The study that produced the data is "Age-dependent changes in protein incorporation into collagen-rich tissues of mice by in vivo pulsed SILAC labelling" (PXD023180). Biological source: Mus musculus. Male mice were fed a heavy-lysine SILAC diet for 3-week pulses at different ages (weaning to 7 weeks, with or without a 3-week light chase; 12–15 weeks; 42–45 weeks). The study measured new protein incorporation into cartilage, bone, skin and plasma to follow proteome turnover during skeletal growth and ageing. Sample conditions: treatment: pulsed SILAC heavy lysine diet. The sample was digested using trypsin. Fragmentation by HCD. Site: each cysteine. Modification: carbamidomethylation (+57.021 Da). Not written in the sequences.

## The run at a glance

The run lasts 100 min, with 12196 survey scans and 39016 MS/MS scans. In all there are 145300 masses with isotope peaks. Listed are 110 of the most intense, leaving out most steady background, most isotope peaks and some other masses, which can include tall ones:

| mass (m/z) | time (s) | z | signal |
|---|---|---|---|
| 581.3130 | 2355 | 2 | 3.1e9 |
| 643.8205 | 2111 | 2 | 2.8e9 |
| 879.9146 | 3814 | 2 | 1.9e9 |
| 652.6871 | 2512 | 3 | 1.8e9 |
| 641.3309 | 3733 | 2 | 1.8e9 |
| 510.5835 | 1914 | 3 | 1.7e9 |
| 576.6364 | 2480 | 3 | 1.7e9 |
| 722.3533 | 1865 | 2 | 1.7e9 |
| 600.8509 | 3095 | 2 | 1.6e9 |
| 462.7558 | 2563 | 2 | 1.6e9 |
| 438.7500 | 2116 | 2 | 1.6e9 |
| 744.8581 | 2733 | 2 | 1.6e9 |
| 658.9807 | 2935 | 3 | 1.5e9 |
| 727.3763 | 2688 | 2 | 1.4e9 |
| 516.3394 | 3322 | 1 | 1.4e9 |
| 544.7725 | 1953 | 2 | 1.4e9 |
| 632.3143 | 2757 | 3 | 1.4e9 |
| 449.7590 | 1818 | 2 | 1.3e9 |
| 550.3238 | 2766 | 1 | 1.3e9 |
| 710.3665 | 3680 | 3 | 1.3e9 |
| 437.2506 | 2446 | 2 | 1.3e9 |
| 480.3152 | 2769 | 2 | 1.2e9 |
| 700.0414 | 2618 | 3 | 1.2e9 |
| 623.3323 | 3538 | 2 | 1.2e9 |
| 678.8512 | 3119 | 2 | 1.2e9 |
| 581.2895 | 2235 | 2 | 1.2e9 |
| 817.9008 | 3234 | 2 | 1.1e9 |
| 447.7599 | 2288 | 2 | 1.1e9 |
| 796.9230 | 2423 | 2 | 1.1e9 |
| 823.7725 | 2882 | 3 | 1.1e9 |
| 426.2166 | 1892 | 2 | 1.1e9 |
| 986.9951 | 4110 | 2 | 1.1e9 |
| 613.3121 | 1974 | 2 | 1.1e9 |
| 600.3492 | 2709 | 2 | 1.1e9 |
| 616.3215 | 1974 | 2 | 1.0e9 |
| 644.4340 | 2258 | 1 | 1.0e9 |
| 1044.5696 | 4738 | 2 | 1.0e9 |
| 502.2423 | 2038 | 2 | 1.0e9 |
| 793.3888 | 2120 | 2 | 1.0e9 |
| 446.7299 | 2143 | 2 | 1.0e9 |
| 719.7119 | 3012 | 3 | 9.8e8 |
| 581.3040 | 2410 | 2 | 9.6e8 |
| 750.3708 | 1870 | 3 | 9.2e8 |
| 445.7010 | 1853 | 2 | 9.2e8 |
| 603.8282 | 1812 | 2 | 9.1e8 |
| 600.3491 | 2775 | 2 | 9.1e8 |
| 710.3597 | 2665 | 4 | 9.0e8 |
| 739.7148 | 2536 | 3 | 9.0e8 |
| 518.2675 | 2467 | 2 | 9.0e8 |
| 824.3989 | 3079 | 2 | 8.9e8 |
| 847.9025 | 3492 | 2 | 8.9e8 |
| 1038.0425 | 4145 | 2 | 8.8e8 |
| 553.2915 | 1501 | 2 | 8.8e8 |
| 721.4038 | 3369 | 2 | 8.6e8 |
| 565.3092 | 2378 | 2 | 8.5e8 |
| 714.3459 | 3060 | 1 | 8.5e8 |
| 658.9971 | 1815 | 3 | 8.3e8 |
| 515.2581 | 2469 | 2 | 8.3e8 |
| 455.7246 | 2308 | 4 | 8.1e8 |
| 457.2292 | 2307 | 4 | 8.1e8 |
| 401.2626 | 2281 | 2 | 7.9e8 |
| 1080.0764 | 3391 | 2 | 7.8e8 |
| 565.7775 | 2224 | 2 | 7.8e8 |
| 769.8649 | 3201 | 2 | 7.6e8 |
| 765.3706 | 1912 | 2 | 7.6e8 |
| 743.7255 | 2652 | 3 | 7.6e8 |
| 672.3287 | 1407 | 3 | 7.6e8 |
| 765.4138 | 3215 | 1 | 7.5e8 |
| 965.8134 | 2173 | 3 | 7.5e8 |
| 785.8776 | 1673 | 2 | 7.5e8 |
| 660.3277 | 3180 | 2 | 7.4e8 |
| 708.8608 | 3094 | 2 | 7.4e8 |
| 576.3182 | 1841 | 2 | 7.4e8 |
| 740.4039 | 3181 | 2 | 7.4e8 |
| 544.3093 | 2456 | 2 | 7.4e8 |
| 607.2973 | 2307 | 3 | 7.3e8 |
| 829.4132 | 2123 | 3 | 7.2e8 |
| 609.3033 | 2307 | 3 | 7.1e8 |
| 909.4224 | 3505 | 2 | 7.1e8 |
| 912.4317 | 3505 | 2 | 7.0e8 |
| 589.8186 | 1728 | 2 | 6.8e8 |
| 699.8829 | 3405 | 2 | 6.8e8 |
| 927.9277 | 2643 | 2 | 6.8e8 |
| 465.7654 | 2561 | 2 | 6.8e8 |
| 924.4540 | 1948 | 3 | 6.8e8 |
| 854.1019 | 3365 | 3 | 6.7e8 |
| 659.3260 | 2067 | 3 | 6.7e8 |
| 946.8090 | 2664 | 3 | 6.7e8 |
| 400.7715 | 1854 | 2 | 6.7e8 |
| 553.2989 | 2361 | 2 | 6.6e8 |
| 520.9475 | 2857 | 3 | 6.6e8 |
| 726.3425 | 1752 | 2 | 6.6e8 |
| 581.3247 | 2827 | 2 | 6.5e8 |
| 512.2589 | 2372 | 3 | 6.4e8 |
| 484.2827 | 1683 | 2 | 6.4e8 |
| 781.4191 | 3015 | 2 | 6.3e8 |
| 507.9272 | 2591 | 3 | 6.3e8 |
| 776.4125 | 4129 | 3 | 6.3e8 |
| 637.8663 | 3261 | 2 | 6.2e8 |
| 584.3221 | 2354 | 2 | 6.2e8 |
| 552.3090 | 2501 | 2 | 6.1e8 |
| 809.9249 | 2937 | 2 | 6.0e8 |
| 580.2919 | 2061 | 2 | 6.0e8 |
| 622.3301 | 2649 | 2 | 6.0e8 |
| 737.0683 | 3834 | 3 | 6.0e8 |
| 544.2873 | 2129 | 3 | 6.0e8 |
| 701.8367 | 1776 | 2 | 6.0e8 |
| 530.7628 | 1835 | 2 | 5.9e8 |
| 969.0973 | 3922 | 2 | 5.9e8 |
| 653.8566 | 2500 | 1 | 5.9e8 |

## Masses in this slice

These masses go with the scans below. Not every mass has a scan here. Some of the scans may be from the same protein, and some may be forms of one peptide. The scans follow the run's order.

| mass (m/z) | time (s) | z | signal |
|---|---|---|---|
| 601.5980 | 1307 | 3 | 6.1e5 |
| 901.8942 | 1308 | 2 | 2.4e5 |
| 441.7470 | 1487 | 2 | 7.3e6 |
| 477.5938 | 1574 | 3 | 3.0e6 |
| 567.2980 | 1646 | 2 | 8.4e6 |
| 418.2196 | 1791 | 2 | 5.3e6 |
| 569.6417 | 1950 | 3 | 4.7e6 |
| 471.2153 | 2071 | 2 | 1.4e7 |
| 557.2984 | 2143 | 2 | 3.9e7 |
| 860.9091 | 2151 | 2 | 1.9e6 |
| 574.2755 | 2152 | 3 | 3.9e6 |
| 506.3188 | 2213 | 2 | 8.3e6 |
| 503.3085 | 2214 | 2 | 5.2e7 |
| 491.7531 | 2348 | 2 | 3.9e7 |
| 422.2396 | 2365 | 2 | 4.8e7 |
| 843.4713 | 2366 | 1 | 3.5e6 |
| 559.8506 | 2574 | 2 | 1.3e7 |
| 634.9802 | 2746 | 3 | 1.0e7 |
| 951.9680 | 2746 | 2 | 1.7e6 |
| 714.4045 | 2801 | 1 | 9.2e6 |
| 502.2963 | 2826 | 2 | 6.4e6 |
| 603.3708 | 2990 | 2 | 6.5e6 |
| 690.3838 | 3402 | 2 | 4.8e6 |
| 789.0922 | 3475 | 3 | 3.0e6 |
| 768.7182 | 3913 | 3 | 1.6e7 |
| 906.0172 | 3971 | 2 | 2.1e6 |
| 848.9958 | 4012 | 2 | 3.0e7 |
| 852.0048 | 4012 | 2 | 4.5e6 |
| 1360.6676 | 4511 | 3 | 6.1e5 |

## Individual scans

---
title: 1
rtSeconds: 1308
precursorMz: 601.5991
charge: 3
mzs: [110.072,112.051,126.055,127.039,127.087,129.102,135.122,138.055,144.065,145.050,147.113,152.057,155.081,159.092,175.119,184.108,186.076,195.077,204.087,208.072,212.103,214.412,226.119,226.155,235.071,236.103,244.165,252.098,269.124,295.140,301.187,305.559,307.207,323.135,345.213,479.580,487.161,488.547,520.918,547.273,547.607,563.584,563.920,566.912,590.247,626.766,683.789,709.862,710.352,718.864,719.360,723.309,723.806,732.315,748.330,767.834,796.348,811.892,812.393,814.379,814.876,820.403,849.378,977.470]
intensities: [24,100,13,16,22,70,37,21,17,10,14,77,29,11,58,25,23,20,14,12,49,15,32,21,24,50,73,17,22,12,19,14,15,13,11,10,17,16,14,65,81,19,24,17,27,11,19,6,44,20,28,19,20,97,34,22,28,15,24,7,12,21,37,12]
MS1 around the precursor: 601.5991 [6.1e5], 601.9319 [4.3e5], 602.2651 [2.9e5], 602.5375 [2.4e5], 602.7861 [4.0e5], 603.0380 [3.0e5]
Explained peaks:
y1 +K 147.113
y2 +P 244.165
y3 +T 345.213
y7 748.330
y8 +T 849.378
y9 +K 977.470
y11(2+) +CD 626.766
y12(2+) +N 683.789
y13(2+) +P 732.315
y14(2+) +A 767.834
y15(2+) +G 796.348
y16(3+) +P 563.584
b2 +NP 212.103
b3 +G 269.124
y1-18 129.102
y2-18 226.155
y13-18(2+) 723.309
y13-17(2+) 723.806
b2-17 195.077
b3-17 252.098
b4-17 323.135
a2 184.108
PGA internal 226.119
PNCD internal 487.161
y16(3+) iso1 563.920
Ranking:
* NPGAPNCDKTGCGETPK, almost certain
Source protein: Sarcalumenin (Srl, Q7TQ48)

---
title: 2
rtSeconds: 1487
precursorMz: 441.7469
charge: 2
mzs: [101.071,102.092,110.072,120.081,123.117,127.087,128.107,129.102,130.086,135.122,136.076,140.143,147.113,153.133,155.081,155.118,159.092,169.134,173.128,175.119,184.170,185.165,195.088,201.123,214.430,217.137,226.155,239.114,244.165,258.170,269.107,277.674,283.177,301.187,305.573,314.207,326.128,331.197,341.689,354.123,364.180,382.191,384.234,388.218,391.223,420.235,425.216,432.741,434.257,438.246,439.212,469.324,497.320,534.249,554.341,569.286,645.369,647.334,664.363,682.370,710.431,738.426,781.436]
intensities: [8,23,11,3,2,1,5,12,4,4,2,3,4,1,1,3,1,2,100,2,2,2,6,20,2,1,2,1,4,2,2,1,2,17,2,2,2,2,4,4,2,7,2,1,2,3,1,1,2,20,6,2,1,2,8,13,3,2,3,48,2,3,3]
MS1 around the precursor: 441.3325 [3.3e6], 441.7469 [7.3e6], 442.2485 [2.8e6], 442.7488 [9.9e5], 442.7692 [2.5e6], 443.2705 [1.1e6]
Explained peaks:
y1 +K 147.113
y2 +P 244.165
y3 +G 301.187
y4 +H 438.246
y5 +M 569.286
y6 +L 682.370
y6(2+) 341.689
y7 +V 781.436
y7(2+) 391.223
b2 +TV 201.123
b3 +L 314.207
y1-18 129.102
y1-17 130.086
y2-18 226.155
y3-18 283.177
y4-18 420.235
a2 173.128
parent-18(2+) 432.741
GP-28 internal 127.087
GP internal 155.081
HG internal 195.088
MH internal 269.107
MHG internal 326.128
LMH internal 382.191
LMHG internal 439.212
immonium H 110.072
Ranking:
* TVLMHGPK, almost certain
Source protein: Sarcalumenin (Srl, Q7TQ48)

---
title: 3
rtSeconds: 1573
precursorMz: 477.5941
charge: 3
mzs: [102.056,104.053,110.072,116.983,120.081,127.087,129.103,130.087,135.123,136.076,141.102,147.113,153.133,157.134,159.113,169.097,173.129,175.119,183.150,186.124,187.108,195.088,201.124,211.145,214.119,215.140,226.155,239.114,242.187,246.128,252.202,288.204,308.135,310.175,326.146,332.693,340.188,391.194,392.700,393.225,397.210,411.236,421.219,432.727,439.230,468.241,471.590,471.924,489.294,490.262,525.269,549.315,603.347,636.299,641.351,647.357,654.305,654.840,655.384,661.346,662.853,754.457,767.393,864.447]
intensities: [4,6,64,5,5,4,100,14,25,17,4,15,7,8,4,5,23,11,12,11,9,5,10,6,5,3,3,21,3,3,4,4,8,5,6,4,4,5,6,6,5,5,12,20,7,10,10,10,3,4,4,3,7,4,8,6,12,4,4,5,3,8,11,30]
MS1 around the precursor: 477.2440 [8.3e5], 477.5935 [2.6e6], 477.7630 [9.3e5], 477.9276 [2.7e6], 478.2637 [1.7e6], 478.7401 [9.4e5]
Explained peaks:
y1 +K 147.113
y2 +Y 310.175
y3 +S 397.210
y4 +Q 525.269
y5 +E 654.305
y6 +L 767.393
y7 +P 864.447
y7(2+) 432.727
y11(2+) 647.357
b2 +HT 239.114
b3 +S 326.146
b4 +I 439.230
b6(2+) +KP 332.693
y1-18 129.103
y1-17 130.087
y5-18 636.299
b3-18 308.135
b4-18 421.219
b5-18 549.315
a4 411.236
parent-18(3+) 471.590
SI-28 internal 173.129
PL-28 internal 183.150
SI internal 201.124
PL internal 211.145
KP internal 226.155
IK internal 242.187
PLE internal 340.188
immonium E 102.056
immonium H 110.072
immonium Y 136.076
parent-18(3+) iso1 471.924
Ranking:
* HTSIKPLEQSYK, almost certain
Source protein: Sarcalumenin (Srl, Q7TQ48)

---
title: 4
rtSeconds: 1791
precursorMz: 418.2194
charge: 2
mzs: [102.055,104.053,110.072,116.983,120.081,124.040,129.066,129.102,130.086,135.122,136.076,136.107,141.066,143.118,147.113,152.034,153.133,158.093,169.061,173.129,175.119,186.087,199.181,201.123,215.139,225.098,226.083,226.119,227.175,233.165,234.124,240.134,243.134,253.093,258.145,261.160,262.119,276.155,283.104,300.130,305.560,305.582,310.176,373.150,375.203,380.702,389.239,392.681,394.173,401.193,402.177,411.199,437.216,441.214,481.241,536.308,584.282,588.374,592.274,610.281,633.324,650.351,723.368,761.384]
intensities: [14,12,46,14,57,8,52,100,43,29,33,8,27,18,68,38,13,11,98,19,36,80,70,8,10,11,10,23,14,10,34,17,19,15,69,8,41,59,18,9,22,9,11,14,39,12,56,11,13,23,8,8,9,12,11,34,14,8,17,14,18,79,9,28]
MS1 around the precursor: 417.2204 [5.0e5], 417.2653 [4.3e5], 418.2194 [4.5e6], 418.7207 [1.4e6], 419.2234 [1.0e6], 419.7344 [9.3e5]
Explained peaks:
y1 +K 147.113
y2 +E 276.155
y3 +L 389.239
y4 +F 536.308
y5 +N 650.351
b2 +GQ 186.087
b3 +N 300.130
y1-18 129.102
y1-17 130.086
y2-18 258.145
y5-17 633.324
y6-17 761.384
y6-18(2+) 380.702
b2-17 169.061
b3-17 283.104
a2 158.093
LE-28 internal 215.139
FL-28 internal 233.165
NF-28 internal 234.124
LE internal 243.134
FL internal 261.160
NF internal 262.119
NFL internal 375.203
immonium E 102.055
immonium F 120.081
Ranking:
* GQNFLEK, almost certain
Source protein: Sarcalumenin (Srl, Q7TQ48)

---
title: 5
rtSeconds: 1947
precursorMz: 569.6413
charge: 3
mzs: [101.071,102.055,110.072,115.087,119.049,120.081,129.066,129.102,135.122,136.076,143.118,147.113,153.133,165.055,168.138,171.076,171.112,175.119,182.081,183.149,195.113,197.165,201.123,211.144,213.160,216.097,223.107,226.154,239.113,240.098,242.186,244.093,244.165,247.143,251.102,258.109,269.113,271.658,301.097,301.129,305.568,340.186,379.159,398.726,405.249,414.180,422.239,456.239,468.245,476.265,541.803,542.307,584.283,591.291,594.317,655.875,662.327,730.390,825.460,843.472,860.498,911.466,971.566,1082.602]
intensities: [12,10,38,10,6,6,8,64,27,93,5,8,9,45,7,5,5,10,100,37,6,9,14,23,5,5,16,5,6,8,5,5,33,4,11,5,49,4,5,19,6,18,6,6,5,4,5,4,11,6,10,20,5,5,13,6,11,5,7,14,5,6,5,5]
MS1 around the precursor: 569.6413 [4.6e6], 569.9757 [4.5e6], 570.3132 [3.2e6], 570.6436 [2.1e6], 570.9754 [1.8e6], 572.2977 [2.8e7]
Explained peaks:
y1 +Y 182.081
y2 +S 269.113
b2 +KI 242.186
b3 +Y 405.249
b4 +H 542.307
b4(2+) 271.658
b6 +TS 730.390
b7 +I 843.472
b7(2+) 422.239
b8 +K 971.566
b11(2+) +PLE 655.875
y2-18 251.102
y3-18 379.159
b7-18 825.460
PL-28 internal 183.149
SI internal 201.123
PL internal 211.144
QS internal 216.097
KP internal 226.154
HT internal 239.113
EQ-18 internal 240.098
EQ internal 258.109
YH internal 301.129
PLE internal 340.186
PLEQ internal 468.245
immonium Q 101.071
immonium E 102.055
immonium H 110.072
immonium Y 136.076
Ranking:
* KIYHTSIKPLEQSY, almost certain
Source protein: Sarcalumenin (Srl, Q7TQ48)

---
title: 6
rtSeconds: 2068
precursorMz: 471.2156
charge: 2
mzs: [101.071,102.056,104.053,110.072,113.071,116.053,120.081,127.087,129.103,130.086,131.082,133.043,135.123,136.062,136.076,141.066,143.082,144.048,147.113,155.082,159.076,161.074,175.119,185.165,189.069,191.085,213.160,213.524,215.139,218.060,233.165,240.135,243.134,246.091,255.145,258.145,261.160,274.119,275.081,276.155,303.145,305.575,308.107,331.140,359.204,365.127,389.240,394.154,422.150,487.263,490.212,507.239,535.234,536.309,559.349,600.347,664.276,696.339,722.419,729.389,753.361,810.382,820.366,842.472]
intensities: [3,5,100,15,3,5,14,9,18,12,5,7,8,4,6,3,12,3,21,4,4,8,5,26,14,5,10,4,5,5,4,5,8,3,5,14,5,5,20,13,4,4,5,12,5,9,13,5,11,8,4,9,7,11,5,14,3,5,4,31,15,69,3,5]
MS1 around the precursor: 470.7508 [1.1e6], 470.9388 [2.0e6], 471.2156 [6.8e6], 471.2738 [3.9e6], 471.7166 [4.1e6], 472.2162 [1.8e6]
Explained peaks:
y1 +K 147.113
y2 +E 276.155
y3 +L 389.240
y4 +F 536.309
y5 +C 696.339
y6 +G 753.361
y7 +G 810.382
b2 +MG 189.069
b3 +G 246.091
y1-18 129.103
y1-17 130.086
y2-18 258.145
a2 161.074
LE-28 internal 215.139
GC internal 218.060
FL-28 internal 233.165
LE internal 243.134
FL internal 261.160
GGC internal 275.081
CF internal 308.107
GCF internal 365.127
GGCF internal 422.150
immonium E 102.056
immonium M 104.053
immonium F 120.081
immonium C(cam) 133.043
Ranking:
* MGGCFLEK, almost certain
Source protein: Sarcalumenin (Srl, Q7TQ48)

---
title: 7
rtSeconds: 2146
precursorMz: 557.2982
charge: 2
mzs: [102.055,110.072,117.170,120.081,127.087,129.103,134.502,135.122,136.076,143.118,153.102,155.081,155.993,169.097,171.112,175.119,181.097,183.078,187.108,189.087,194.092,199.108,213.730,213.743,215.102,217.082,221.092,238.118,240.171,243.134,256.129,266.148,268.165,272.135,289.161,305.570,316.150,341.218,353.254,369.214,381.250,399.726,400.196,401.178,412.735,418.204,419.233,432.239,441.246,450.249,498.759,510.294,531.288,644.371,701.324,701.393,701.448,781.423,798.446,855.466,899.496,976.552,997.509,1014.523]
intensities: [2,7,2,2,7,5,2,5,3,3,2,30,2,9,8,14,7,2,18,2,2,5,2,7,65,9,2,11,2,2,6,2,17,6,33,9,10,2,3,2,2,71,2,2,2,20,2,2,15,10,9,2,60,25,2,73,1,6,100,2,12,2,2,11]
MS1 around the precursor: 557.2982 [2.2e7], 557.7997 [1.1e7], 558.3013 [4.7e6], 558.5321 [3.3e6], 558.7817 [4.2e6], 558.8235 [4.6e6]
Explained peaks:
y1 +R 175.119
y2 +N 289.161
y3 +E 418.204
y4 +I 531.288
y5 +I 644.371
y6 +G 701.393
y7 +P 798.446
y7(2+) 399.726
y8 +T 899.496
y8(2+) 450.249
y9 +D 1014.523
b2 +VD 215.102
b3 +T 316.150
y2-17 272.135
y3-18 400.196
y3-17 401.178
y7-17 781.423
y8-18(2+) 441.246
y9-18(2+) 498.759
a2 187.108
PG-28 internal 127.087
GI-28 internal 143.118
PG internal 155.081
GI internal 171.112
TP-18 internal 181.097
DT-28 internal 189.087
TP internal 199.108
DT internal 217.082
TPG-18 internal 238.118
IE internal 243.134
TPG internal 256.129
PGI internal 268.165
TPGI internal 369.214
PGII internal 381.250
PGIIE internal 510.294
immonium E 102.055
Ranking:
* VDTPGIIENR, almost certain
Source protein: Sarcalumenin (Srl, Q7TQ48)

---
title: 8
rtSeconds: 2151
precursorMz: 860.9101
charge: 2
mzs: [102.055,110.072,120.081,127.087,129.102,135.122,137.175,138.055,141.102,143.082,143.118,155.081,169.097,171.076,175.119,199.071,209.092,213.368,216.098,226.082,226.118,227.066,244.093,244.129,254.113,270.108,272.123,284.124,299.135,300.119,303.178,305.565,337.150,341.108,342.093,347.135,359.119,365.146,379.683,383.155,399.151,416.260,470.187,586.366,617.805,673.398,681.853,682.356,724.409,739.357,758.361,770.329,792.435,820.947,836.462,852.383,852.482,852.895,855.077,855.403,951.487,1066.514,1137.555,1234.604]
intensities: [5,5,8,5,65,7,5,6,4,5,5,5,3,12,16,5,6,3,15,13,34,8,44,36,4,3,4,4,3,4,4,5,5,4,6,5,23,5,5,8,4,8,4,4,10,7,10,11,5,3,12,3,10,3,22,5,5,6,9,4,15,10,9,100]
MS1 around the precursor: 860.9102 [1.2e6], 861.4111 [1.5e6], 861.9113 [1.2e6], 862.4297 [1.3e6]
Explained peaks:
y1 +R 175.119
y2 +Q 303.178
y3 +L 416.260
y5 +AV 586.366
y6 +S 673.398
y7 +Y 836.462
y8 +D 951.487
y9 +D 1066.514
y10 +A 1137.555
y11 +P 1234.604
y11(2+) 617.805
y12(2+) +K 681.853
b2 +NE 244.093
b3 +D 359.119
b7 770.329
b2-18 226.082
b2-17 227.066
b3-18 341.108
b3-17 342.093
b4-17 470.187
a2 216.098
PA-28 internal 141.102
PA internal 169.097
DK internal 244.129
PAD internal 284.124
PADD internal 399.151
immonium E 102.055
y12(2+) iso1 682.356
Ranking:
* NEDKPADDYSAVLQR, almost certain
Source protein: Sarcalumenin (Srl, Q7TQ48)

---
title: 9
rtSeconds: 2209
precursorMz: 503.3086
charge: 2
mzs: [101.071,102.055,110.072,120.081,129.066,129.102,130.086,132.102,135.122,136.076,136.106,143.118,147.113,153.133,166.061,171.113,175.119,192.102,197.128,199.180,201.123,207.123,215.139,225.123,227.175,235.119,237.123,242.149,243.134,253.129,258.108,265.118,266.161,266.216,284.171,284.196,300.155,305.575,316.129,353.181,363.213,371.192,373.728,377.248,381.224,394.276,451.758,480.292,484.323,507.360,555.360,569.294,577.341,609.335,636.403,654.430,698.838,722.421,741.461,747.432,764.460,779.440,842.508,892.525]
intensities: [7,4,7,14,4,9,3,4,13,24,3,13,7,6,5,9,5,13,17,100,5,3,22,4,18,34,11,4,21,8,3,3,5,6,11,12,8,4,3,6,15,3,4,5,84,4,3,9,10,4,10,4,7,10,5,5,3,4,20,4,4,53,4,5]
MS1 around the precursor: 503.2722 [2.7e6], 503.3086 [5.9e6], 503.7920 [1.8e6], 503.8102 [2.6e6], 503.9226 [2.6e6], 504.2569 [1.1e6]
Explained peaks:
y1 +K 147.113
y2 +H 284.171
y3 +P 381.224
y4 +V 480.292
y5 +E 609.335
y6 +I 722.421
y7 +G 779.440
y8 +I 892.525
b2 +LI 227.175
b3 +G 284.196
y1-18 129.102
y1-17 130.086
y2-18 266.161
y3-18 363.213
a2 199.180
IG-28 internal 143.118
IG internal 171.113
VP internal 197.128
PH-28 internal 207.123
IE-28 internal 215.139
IE-18 internal 225.123
PH internal 235.119
IE internal 243.134
GIE internal 300.155
immonium E 102.055
immonium H 110.072
Ranking:
* LIGIEVPHK, almost certain
Source protein: Sarcalumenin (Srl, Q7TQ48)

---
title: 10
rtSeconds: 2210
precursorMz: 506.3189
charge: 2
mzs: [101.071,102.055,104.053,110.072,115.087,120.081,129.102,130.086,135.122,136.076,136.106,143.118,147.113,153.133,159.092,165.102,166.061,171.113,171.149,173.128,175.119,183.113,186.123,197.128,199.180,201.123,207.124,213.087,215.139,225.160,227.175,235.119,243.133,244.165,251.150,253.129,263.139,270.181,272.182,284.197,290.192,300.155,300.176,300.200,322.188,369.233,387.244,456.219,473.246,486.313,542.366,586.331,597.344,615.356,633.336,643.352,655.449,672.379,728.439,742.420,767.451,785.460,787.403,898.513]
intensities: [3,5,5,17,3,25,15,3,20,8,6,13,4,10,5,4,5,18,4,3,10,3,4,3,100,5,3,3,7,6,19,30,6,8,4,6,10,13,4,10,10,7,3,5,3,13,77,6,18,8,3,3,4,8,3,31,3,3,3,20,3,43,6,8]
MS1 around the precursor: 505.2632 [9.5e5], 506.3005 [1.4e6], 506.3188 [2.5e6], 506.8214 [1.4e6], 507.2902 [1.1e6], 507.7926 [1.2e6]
Relative to scan 9, this peptide measures about 6.02 Da heavier. Shared peaks include scan 9's b2 and b3. Shifted by that mass: that scan's y1 to 153.133, y2 to 290.192, y3 to 387.244, y4 to 486.313, y5 to 615.356.
Explained peaks:
y1 +K[Label:13C(6)] 153.133
y2 +H 290.192
y3 +P 387.244
y4 +V 486.313
y5 +E 615.356
y6 +I 728.439
y7 +G 785.460
b2 +LI 227.175
b3 +G 284.197
y1-18 135.122
y1-17 136.106
y2-18 272.182
y3-18 369.233
y5-18 597.344
y7-18 767.451
a2 199.180
IG-28 internal 143.118
IG internal 171.113
VP internal 197.128
PH-28 internal 207.124
IE-28 internal 215.139
PH internal 235.119
IE internal 243.133
GIE internal 300.155
immonium E 102.055
immonium H 110.072
Ranking:
* LIGIEVPHK[Label:13C(6)], almost certain
Source protein: Sarcalumenin (Srl, Q7TQ48)

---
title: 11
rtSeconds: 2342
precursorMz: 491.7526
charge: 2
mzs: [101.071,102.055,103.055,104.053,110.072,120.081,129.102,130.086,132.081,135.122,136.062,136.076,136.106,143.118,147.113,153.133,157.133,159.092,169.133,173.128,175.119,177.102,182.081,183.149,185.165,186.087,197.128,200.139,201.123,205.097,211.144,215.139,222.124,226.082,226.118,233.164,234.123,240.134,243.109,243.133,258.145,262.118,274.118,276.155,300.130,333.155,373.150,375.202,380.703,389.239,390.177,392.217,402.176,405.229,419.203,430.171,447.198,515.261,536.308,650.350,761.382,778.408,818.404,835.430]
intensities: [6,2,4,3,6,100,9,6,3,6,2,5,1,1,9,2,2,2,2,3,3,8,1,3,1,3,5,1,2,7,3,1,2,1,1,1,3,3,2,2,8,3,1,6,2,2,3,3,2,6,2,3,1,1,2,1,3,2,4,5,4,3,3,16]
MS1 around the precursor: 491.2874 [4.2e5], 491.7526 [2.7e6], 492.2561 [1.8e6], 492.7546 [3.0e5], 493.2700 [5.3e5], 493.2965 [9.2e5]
Relative to scan 4, the neutral mass is about 147.07 Da heavier. The peaks in common include that scan's y1, y2, y3, y4 and y5. Shifted by that mass: that scan's b2 to 333.155 (b3 here), b3 to 447.198 (b4 here).
Explained peaks:
y1 +K 147.113
y2 +E 276.155
y3 +L 389.239
y4 +F 536.308
y5 +N 650.350
y6 +Q 778.408
y7 +G 835.430
b2 +FG 205.097
b3 +Q 333.155
b4 +N 447.198
y1-18 129.102
y1-17 130.086
y2-18 258.145
y6-17 761.382
y6-18(2+) 380.703
y7-17 818.404
b4-17 430.171
a2 177.102
a4 419.203
GQ internal 186.087
LE-28 internal 215.139
NF-28 internal 234.123
QN internal 243.109
LE internal 243.133
NF internal 262.118
GQN internal 300.130
NFL internal 375.202
QNF internal 390.177
immonium Q 101.071
immonium E 102.055
immonium F 120.081
Ranking:
* FGQNFLEK, almost certain
Source protein: Sarcalumenin (Srl, Q7TQ48)

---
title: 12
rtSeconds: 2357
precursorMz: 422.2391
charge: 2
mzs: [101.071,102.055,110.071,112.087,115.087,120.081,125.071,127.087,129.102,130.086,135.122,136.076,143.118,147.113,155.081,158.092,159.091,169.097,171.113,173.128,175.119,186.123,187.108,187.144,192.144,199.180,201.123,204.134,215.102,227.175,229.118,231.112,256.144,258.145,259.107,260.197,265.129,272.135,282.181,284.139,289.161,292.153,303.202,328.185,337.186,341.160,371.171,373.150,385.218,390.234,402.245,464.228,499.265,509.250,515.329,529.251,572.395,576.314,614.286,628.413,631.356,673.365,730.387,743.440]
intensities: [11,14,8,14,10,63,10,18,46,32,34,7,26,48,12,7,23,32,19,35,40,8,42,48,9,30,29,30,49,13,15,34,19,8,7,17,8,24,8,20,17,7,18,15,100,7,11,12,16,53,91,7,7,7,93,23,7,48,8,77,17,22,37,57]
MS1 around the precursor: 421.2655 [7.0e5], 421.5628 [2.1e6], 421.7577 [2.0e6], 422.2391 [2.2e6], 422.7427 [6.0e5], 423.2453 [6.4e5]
Explained peaks:
y1 +K 147.113
y2 +G 204.134
y3 +V 303.202
y4 +S 390.234
y5 +W 576.314
y6 +P 673.365
y6(2+) 337.186
y7 +G 730.387
b2 +LG 171.113
y1-18 129.102
y1-17 130.086
y2-18 186.123
y2-17 187.108
y6-18(2+) 328.185
a2 143.118
GPW internal 341.160
PWS internal 371.171
immonium W 159.091
Ranking:
* LGPWSVGK, almost certain
Source protein: Sarcalumenin (Srl, Q7TQ48)

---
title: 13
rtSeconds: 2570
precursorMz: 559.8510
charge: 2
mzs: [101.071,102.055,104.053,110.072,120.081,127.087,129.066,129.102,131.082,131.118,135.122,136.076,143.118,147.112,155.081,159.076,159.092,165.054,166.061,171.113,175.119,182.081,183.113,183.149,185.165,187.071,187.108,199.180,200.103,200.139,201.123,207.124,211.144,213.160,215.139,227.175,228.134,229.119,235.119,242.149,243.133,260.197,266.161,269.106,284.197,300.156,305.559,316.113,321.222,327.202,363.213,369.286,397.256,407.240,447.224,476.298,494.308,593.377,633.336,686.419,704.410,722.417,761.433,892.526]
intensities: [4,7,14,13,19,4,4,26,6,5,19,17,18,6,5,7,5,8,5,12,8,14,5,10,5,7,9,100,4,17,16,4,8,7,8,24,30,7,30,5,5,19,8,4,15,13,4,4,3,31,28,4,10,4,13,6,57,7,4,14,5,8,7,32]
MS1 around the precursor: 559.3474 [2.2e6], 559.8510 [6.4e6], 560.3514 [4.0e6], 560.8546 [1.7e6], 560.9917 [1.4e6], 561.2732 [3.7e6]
Against scan 9, this peptide measures about 113.08 Da heavier. Recurring here: that scan's b2 and b3. Shifted by that mass: scan 9's y1 to 260.197 (y2 here), y2 to 397.256 (y3 here), y3 to 494.308 (y4 here), y4 to 593.377 (y5 here), y5 to 722.417 (y6 here).
Explained peaks:
y2 +KL 260.197
y3 +H 397.256
y4 +P 494.308
y5 +V 593.377
y6 +E 722.417
y8 +GI 892.526
b2 +LI 227.175
b3 +G 284.197
y4-18 476.298
y6-18 704.410
a2 199.180
GIE internal 300.156
PHK internal 363.213
immonium E 102.055
immonium H 110.072
Ranking:
* LIGIEVPHKL, almost certain
Source protein: Sarcalumenin (Srl, Q7TQ48)

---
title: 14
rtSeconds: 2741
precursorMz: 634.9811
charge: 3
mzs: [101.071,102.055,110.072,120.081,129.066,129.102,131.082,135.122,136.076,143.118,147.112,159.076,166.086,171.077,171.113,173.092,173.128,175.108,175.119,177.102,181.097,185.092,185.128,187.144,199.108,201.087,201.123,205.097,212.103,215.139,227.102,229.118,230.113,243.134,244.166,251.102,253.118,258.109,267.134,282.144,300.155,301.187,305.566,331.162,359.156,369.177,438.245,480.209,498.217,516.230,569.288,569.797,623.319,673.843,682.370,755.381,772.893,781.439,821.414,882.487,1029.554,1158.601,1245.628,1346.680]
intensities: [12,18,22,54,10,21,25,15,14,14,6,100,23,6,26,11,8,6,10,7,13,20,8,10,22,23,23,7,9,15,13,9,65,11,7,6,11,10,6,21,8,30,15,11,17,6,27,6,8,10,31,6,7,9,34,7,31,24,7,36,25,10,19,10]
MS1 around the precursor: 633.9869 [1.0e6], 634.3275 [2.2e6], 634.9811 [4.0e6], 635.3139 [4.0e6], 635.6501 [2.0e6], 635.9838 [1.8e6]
Relative to scan 2, the neutral mass is about 1020.44 Da heavier. Shared peaks include scan 2's y1, y2, y3, y4, y5, y6 and y7.
Explained peaks:
y1 +K 147.112
y2 +P 244.166
y3 +G 301.187
y4 +H 438.245
y5 +M 569.288
y6 +L 682.370
y7 +V 781.439
y8 +T 882.487
y9 +F 1029.554
y10 +E 1158.601
y11 +S 1245.628
y11(2+) 623.319
y12 +T 1346.680
y12(2+) 673.843
y14(2+) +PT 772.893
b2 +TG 159.076
b3 +A 230.113
b4 +E 359.156
y1-18 129.102
b3-18 212.103
a2 131.082
a4 331.162
GA-28 internal 101.071
GA internal 129.066
PT-28 internal 171.113
AE-28 internal 173.092
TV-28 internal 173.128
PT-18 internal 181.097
PT internal 199.108
AE internal 201.087
TV internal 201.123
EP internal 227.102
GAE internal 258.109
PTT-18 internal 282.144
PTT internal 300.155
PTTSE internal 516.230
immonium E 102.055
immonium H 110.072
immonium F 120.081
Ranking:
* TGAEPTTSEFTVLMHGPK, almost certain
Source protein: Sarcalumenin (Srl, Q7TQ48)

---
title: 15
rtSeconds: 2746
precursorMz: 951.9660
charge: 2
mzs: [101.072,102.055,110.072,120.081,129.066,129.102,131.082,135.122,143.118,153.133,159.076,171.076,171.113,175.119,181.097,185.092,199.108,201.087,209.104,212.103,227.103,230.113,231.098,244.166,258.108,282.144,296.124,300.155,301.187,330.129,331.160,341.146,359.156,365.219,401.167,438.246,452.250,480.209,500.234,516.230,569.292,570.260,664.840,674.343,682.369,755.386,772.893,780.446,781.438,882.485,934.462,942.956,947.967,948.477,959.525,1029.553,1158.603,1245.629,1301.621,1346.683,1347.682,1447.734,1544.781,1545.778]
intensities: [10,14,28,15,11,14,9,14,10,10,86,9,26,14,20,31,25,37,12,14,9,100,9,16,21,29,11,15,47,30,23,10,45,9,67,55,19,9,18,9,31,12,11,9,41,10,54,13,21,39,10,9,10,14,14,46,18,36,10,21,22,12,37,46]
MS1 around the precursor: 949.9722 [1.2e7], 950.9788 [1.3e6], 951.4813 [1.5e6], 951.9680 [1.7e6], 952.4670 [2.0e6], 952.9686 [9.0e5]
The same neutral mass as scan 14, at another charge and at about the same time. Recurring here: that scan's y6, y7, y8, y9, y10, y11, y12 and y14(2+).
Explained peaks:
y2 +PK 244.166
y3 +G 301.187
y4 +H 438.246
y5 +M 569.292
y6 +L 682.369
y7 +V 781.438
y8 +T 882.485
y9 +F 1029.553
y10 +E 1158.603
y11 +S 1245.629
y12 +T 1346.683
y13 +T 1447.734
y14 +P 1544.781
y14(2+) 772.893
b2 +TG 159.076
b3 +A 230.113
b4 +E 359.156
y1-18 129.102
y12-18(2+) 664.840
b3-18 212.103
b4-18 341.146
a2 131.082
a4 331.160
parent-18(2+) 942.956
GA-28 internal 101.072
GA internal 129.066
PT-28 internal 171.113
PT-18 internal 181.097
PT internal 199.108
AE internal 201.087
EP internal 227.103
GAE internal 258.108
PTT-18 internal 282.144
PTT internal 300.155
PTTSE internal 516.230
immonium E 102.055
immonium H 110.072
immonium F 120.081
y12 iso1 1347.682
y14 iso1 1545.778
Ranking:
* TGAEPTTSEFTVLMHGPK, almost certain
Source protein: Sarcalumenin (Srl, Q7TQ48)

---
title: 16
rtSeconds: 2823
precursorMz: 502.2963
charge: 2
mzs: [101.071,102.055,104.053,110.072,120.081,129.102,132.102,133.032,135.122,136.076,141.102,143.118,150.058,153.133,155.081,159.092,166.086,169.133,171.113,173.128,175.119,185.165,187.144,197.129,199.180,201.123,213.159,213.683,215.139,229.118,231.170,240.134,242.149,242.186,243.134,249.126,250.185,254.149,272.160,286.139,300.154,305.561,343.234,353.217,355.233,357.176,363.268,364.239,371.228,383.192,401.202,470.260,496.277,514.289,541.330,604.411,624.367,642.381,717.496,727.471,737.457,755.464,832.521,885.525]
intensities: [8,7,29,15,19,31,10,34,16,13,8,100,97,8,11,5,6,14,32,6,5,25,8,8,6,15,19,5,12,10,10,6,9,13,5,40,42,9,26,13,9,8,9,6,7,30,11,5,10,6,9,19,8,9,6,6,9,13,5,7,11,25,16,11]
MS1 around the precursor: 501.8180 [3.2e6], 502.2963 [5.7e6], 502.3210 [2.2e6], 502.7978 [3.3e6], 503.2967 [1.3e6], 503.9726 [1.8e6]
Explained peaks:
y1 +M 150.058
y2 +V 249.126
b2 +LK 242.186
b3 +T 343.234
b6 +IEG 642.381
b7 +I 755.464
b6-18 624.367
b7-18 737.457
a7 727.471
IEG internal 300.154
TIEG internal 401.202
immonium E 102.055
immonium M 104.053
Ranking:
* LKTIEGIVM, almost certain
Source protein: Sarcalumenin (Srl, Q7TQ48)

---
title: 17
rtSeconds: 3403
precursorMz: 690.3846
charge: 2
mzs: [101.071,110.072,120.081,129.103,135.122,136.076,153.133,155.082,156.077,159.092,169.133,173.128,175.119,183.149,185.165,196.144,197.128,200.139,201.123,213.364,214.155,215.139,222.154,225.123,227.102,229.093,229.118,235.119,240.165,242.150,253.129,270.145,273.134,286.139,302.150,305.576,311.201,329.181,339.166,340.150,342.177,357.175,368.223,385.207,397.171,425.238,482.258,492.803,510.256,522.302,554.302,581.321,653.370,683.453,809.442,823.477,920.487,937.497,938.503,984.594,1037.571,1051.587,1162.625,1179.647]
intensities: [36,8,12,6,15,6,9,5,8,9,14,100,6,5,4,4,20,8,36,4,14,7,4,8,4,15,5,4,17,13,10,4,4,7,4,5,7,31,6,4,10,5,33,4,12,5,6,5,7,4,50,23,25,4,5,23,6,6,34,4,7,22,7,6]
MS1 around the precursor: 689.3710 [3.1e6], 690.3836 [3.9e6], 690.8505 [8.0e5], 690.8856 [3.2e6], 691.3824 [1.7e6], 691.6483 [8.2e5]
Explained peaks:
y1 +K[Label:13C(6)] 153.133
y2 +S 240.165
y3 +A 311.201
y4 +G 368.223
y5 +W 554.302
y6 +V 653.370
y8 +GL 823.477
y9 +D 938.503
y10 +L 1051.587
y11 +Q 1179.647
b2 +SI 201.123
b3 +Q 329.181
y1-18 135.122
y2-18 222.154
y9-18 920.487
y11-17 1162.625
y11-18(2+) 581.321
b4-17 425.238
b8-17 809.442
a2 173.128
IQ-28 internal 214.155
LD internal 229.118
IQ internal 242.150
LDG internal 286.139
QLD internal 357.175
DGLV internal 385.207
immonium Q 101.071
immonium W 159.092
Ranking:
* SIQLDGLVWGASK[Label:13C(6)], almost certain
Source protein: Elongation factor 1-delta (Eef1d, P57776)

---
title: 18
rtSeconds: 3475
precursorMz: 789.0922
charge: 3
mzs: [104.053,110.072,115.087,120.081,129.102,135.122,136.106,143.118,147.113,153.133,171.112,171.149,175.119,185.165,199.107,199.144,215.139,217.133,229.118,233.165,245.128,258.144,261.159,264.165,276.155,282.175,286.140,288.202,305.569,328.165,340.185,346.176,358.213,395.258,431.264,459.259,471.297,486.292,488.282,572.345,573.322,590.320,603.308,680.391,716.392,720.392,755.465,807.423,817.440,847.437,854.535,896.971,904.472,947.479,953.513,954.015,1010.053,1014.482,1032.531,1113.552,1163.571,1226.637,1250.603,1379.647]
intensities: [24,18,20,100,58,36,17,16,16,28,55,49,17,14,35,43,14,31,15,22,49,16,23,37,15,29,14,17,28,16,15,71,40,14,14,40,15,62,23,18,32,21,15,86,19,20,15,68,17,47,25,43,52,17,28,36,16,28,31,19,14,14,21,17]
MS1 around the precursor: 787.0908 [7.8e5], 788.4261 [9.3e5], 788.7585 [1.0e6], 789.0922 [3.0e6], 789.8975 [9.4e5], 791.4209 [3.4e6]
Explained peaks:
y1 +K 147.113
y2 +E 276.155
y4 +PL 486.292
y5 +S 573.322
y6 +F 720.392
y7 +S 807.423
b7 755.465
b8 +V 854.535
y1-18 129.102
y2-18 258.144
PLE internal 340.185
immonium M 104.053
immonium F 120.081
Ranking:
* LKTIEGIVMAADSARSFSPLEK selected as M+2, highly likely
Source protein: Sarcalumenin (Srl, Q7TQ48)

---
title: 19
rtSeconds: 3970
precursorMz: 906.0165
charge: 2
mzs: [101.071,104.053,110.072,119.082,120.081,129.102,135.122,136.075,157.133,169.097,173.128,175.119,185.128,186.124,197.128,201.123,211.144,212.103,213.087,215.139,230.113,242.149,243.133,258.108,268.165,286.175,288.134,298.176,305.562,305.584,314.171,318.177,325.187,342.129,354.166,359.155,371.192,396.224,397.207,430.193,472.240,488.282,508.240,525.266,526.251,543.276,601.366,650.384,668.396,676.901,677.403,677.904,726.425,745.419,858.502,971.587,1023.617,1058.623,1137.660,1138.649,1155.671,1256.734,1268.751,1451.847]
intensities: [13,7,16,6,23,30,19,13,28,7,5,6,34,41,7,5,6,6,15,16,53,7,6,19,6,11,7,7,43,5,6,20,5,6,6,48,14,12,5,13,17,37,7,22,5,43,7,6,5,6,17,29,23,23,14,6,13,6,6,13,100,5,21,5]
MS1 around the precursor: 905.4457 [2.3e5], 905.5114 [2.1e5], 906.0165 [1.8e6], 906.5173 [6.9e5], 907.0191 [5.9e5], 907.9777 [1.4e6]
Explained peaks:
y3 +GKN 318.177
y5 +GL 488.282
y6 +I 601.366
y8 +GS 745.419
y9 +L 858.502
y10 +L 971.587
y11 +S 1058.623
y12 +P 1155.671
y13 +L 1268.751
b2 +AI 185.128
b3 +T 286.175
b5 +QE 543.276
y12-18 1137.660
y12-17 1138.649
b3-18 268.165
b4-18 396.224
b4-17 397.207
b5-18 525.266
b5-17 526.251
a2 157.133
SL-28 internal 173.128
GK internal 186.124
IT-18 internal 197.128
SL internal 201.123
LP internal 211.144
TQ-18 internal 212.103
IT internal 215.139
TQ internal 230.113
EL internal 243.133
QE internal 258.108
LPS internal 298.176
TQE internal 359.155
QEL internal 371.192
ITQE internal 472.240
immonium Q 101.071
Ranking:
* AITQELPSLLGSIGLGKN, almost certain
Source protein: Sarcalumenin (Srl, Q7TQ48)

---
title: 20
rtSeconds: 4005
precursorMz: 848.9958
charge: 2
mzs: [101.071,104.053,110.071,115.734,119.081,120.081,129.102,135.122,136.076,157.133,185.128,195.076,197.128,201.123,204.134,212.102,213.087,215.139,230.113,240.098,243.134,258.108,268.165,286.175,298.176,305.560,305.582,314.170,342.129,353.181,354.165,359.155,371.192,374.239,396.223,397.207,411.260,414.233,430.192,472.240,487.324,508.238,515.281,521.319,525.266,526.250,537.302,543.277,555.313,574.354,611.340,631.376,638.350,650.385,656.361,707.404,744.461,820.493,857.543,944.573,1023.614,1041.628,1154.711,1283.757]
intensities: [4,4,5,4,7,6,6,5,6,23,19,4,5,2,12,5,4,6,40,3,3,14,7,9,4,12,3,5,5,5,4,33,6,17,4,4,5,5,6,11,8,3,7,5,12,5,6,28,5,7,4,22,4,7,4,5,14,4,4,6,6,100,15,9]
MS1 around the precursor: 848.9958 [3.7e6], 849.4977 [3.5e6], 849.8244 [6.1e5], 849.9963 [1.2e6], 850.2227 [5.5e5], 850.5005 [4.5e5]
Relative to scan 19, this peptide measures about 114.04 Da lighter. The peaks in common include scan 19's b2, b3 and b5. Moved by the same mass: scan 19's y3 to 204.134 (y2 here), y5 to 374.239 (y4 here), y6 to 487.324 (y5 here), y8 to 631.376 (y7 here), y9 to 744.461 (y8 here).
Explained peaks:
y2 +GK 204.134
y4 +GL 374.239
y5 +I 487.324
y6 +S 574.354
y7 +G 631.376
y8 +L 744.461
y9 +L 857.543
y10 +S 944.573
y11 +P 1041.628
y11(2+) 521.319
y12 +L 1154.711
y13 +E 1283.757
b2 +AI 185.128
b3 +T 286.175
b4 +Q 414.233
b5 +E 543.277
b6 +L 656.361
y1-18 129.102
y11-18 1023.614
b3-18 268.165
b4-18 396.223
b4-17 397.207
b5-18 525.266
b5-17 526.250
b6-18 638.350
a2 157.133
a5 515.281
IT-18 internal 197.128
SL internal 201.123
TQ-18 internal 212.102
IT internal 215.139
TQ internal 230.113
QE-18 internal 240.098
EL internal 243.134
QE internal 258.108
LPS internal 298.176
QEL-18 internal 353.181
TQE internal 359.155
QEL internal 371.192
LPSL internal 411.260
ITQE internal 472.240
PSLLGS internal 555.313
immonium Q 101.071
Ranking:
* AITQELPSLLGSIGLGK, almost certain
Source protein: Sarcalumenin (Srl, Q7TQ48)

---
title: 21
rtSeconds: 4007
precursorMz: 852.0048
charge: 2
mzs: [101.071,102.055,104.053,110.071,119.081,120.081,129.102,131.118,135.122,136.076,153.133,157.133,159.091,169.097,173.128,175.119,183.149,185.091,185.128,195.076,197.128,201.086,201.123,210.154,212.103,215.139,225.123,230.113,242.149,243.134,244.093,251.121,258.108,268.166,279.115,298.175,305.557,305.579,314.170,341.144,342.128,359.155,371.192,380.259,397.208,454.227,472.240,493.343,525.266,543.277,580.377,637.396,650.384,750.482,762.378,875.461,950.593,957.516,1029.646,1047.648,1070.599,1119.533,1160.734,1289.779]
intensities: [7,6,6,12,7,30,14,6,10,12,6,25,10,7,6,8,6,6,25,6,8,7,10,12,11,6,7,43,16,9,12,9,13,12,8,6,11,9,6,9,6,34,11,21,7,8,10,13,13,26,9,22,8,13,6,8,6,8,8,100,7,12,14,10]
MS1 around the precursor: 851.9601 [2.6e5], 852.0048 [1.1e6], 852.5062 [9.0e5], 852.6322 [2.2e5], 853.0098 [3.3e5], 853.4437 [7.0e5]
Compared with scan 20, the neutral mass is about 6.02 Da heavier. Shared peaks include scan 20's b2 and b5. Moved by the same mass: that scan's y2 to 210.154, y4 to 380.259, y5 to 493.343, y6 to 580.377, y7 to 637.396.
Explained peaks:
y1 +K[Label:13C(6)] 153.133
y2 +G 210.154
y4 +GL 380.259
y5 +I 493.343
y6 +S 580.377
y7 +G 637.396
y8 +L 750.482
y10 +SL 950.593
y11 +P 1047.648
y12 +L 1160.734
y13 +E 1289.779
b2 +AI 185.128
b5 +TQE 543.277
y1-18 135.122
y11-18 1029.646
b3-18 268.166
b4-17 397.208
b5-18 525.266
a2 157.133
SL-28 internal 173.128
PS internal 185.091
IT-18 internal 197.128
SL internal 201.123
TQ-18 internal 212.103
IT internal 215.139
EL-18 internal 225.123
TQ internal 230.113
EL internal 243.134
QE internal 258.108
LPS internal 298.175
TQE-18 internal 341.144
TQE internal 359.155
QEL internal 371.192
ITQE internal 472.240
immonium Q 101.071
immonium E 102.055
Ranking:
* AITQELPSLLGSIGLGK[Label:13C(6)], almost certain
Source protein: Sarcalumenin (Srl, Q7TQ48)

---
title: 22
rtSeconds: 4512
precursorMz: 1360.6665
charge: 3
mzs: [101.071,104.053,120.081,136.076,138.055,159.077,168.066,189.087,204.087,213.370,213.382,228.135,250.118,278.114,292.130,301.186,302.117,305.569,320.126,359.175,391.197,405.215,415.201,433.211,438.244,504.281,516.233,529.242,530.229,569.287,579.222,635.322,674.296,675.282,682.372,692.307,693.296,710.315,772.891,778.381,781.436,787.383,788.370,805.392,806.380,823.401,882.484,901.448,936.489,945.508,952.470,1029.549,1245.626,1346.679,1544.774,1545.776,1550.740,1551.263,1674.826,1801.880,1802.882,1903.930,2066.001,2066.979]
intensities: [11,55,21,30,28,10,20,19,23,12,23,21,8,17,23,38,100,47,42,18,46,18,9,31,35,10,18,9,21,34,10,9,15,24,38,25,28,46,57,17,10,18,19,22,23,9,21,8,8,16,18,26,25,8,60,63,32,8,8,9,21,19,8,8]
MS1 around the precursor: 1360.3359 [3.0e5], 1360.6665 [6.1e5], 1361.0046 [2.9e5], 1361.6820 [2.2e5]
Explained peaks:
y3 +GPK 301.186
y4 +H 438.244
y5 +M 569.287
y6 +L 682.372
y7 +V 781.436
y8 +T 882.484
y9 +F 1029.549
y11 +SE 1245.626
y12 +T 1346.679
y14 +PT 1544.774
y14(2+) 772.891
y17 +GAE 1801.880
y17(2+) 901.448
y19 +YT 2066.001
b2 +ST 189.087
b3 +M 320.126
b4 +I 433.211
b6 +NY 710.315
b7 +L 823.401
b8 +L 936.489
b3-18 302.117
b4-18 415.201
b5-18 529.242
b5-17 530.229
b6-18 692.307
b6-17 693.296
b7-18 805.392
b7-17 806.380
a3 292.130
a4 405.215
TG internal 159.077
IN internal 228.135
NY-28 internal 250.118
NY internal 278.114
MIN internal 359.175
INY internal 391.197
INYL internal 504.281
PTTSE internal 516.233
immonium M 104.053
immonium F 120.081
immonium Y 136.076
y14 iso1 1545.776
y17 iso1 1802.882
Ranking:
* STMINYLLGLEDTRYQ[Deamidated]LYTGAEPTTSEFTVLMHGPK selected as M+2, about even
* STMINYLLGLEDTRYQLYTGAEPTTSEFTVLMHGPK selected as M+3, less likely
Source protein: Sarcalumenin (Srl, Q7TQ48)

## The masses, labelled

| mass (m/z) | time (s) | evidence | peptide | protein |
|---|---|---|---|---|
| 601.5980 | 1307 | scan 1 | NPGAPNCDKTGCGETPK | Srl |
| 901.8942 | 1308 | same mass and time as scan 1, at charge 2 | NPGAPNCDKTGCGETPK | Srl |
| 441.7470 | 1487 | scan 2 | TVLMHGPK | Srl |
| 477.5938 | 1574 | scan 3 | HTSIKPLEQSYK | Srl |
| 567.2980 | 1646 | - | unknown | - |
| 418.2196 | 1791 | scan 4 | GQNFLEK | Srl |
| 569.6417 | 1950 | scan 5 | KIYHTSIKPLEQSY | Srl |
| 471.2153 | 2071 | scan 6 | MGGCFLEK | Srl |
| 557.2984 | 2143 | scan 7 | VDTPGIIENR | Srl |
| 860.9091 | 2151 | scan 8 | NEDKPADDYSAVLQR | Srl |
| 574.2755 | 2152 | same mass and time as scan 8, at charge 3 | NEDKPADDYSAVLQR | Srl |
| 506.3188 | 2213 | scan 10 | LIGIEVPHK[Label:13C(6)] | Srl |
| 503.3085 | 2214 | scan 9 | LIGIEVPHK | Srl |
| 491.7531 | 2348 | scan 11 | FGQNFLEK | Srl |
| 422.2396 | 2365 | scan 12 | LGPWSVGK | Srl |
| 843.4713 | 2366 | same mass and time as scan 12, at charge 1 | LGPWSVGK | Srl |
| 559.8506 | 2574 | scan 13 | LIGIEVPHKL | Srl |
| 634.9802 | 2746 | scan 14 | TGAEPTTSEFTVLMHGPK | Srl |
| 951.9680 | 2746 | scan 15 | TGAEPTTSEFTVLMHGPK | Srl |
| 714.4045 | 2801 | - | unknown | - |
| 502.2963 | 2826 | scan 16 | LKTIEGIVM | Srl |
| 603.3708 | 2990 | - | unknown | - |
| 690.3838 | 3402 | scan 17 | SIQLDGLVWGASK[Label:13C(6)] | Eef1d |
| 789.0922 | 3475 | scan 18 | LKTIEGIVMAADSARSFSPLEK selected as M+2 | Srl |
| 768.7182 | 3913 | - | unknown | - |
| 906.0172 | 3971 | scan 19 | AITQELPSLLGSIGLGKN | Srl |
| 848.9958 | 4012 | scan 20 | AITQELPSLLGSIGLGK | Srl |
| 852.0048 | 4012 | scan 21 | AITQELPSLLGSIGLGK[Label:13C(6)] | Srl |
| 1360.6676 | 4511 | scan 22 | STMINYLLGLEDTRYQ[Deamidated]LYTGAEPTTSEFTVLMHGPK selected as M+2 (uncertain) | Srl |

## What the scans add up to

- Scans 1, 2, 3, 4, 5, 6, 7, 8, 9, 10, 11, 12, 13, 14, 15, 16, 18, 19, 20, 21 and 22: 18 peptides of Sarcalumenin (Srl, Q7TQ48). These scans cover residues 44-58, 61-75, 98-181, 188-197, 422-429 and 433-466 of its 472 residues.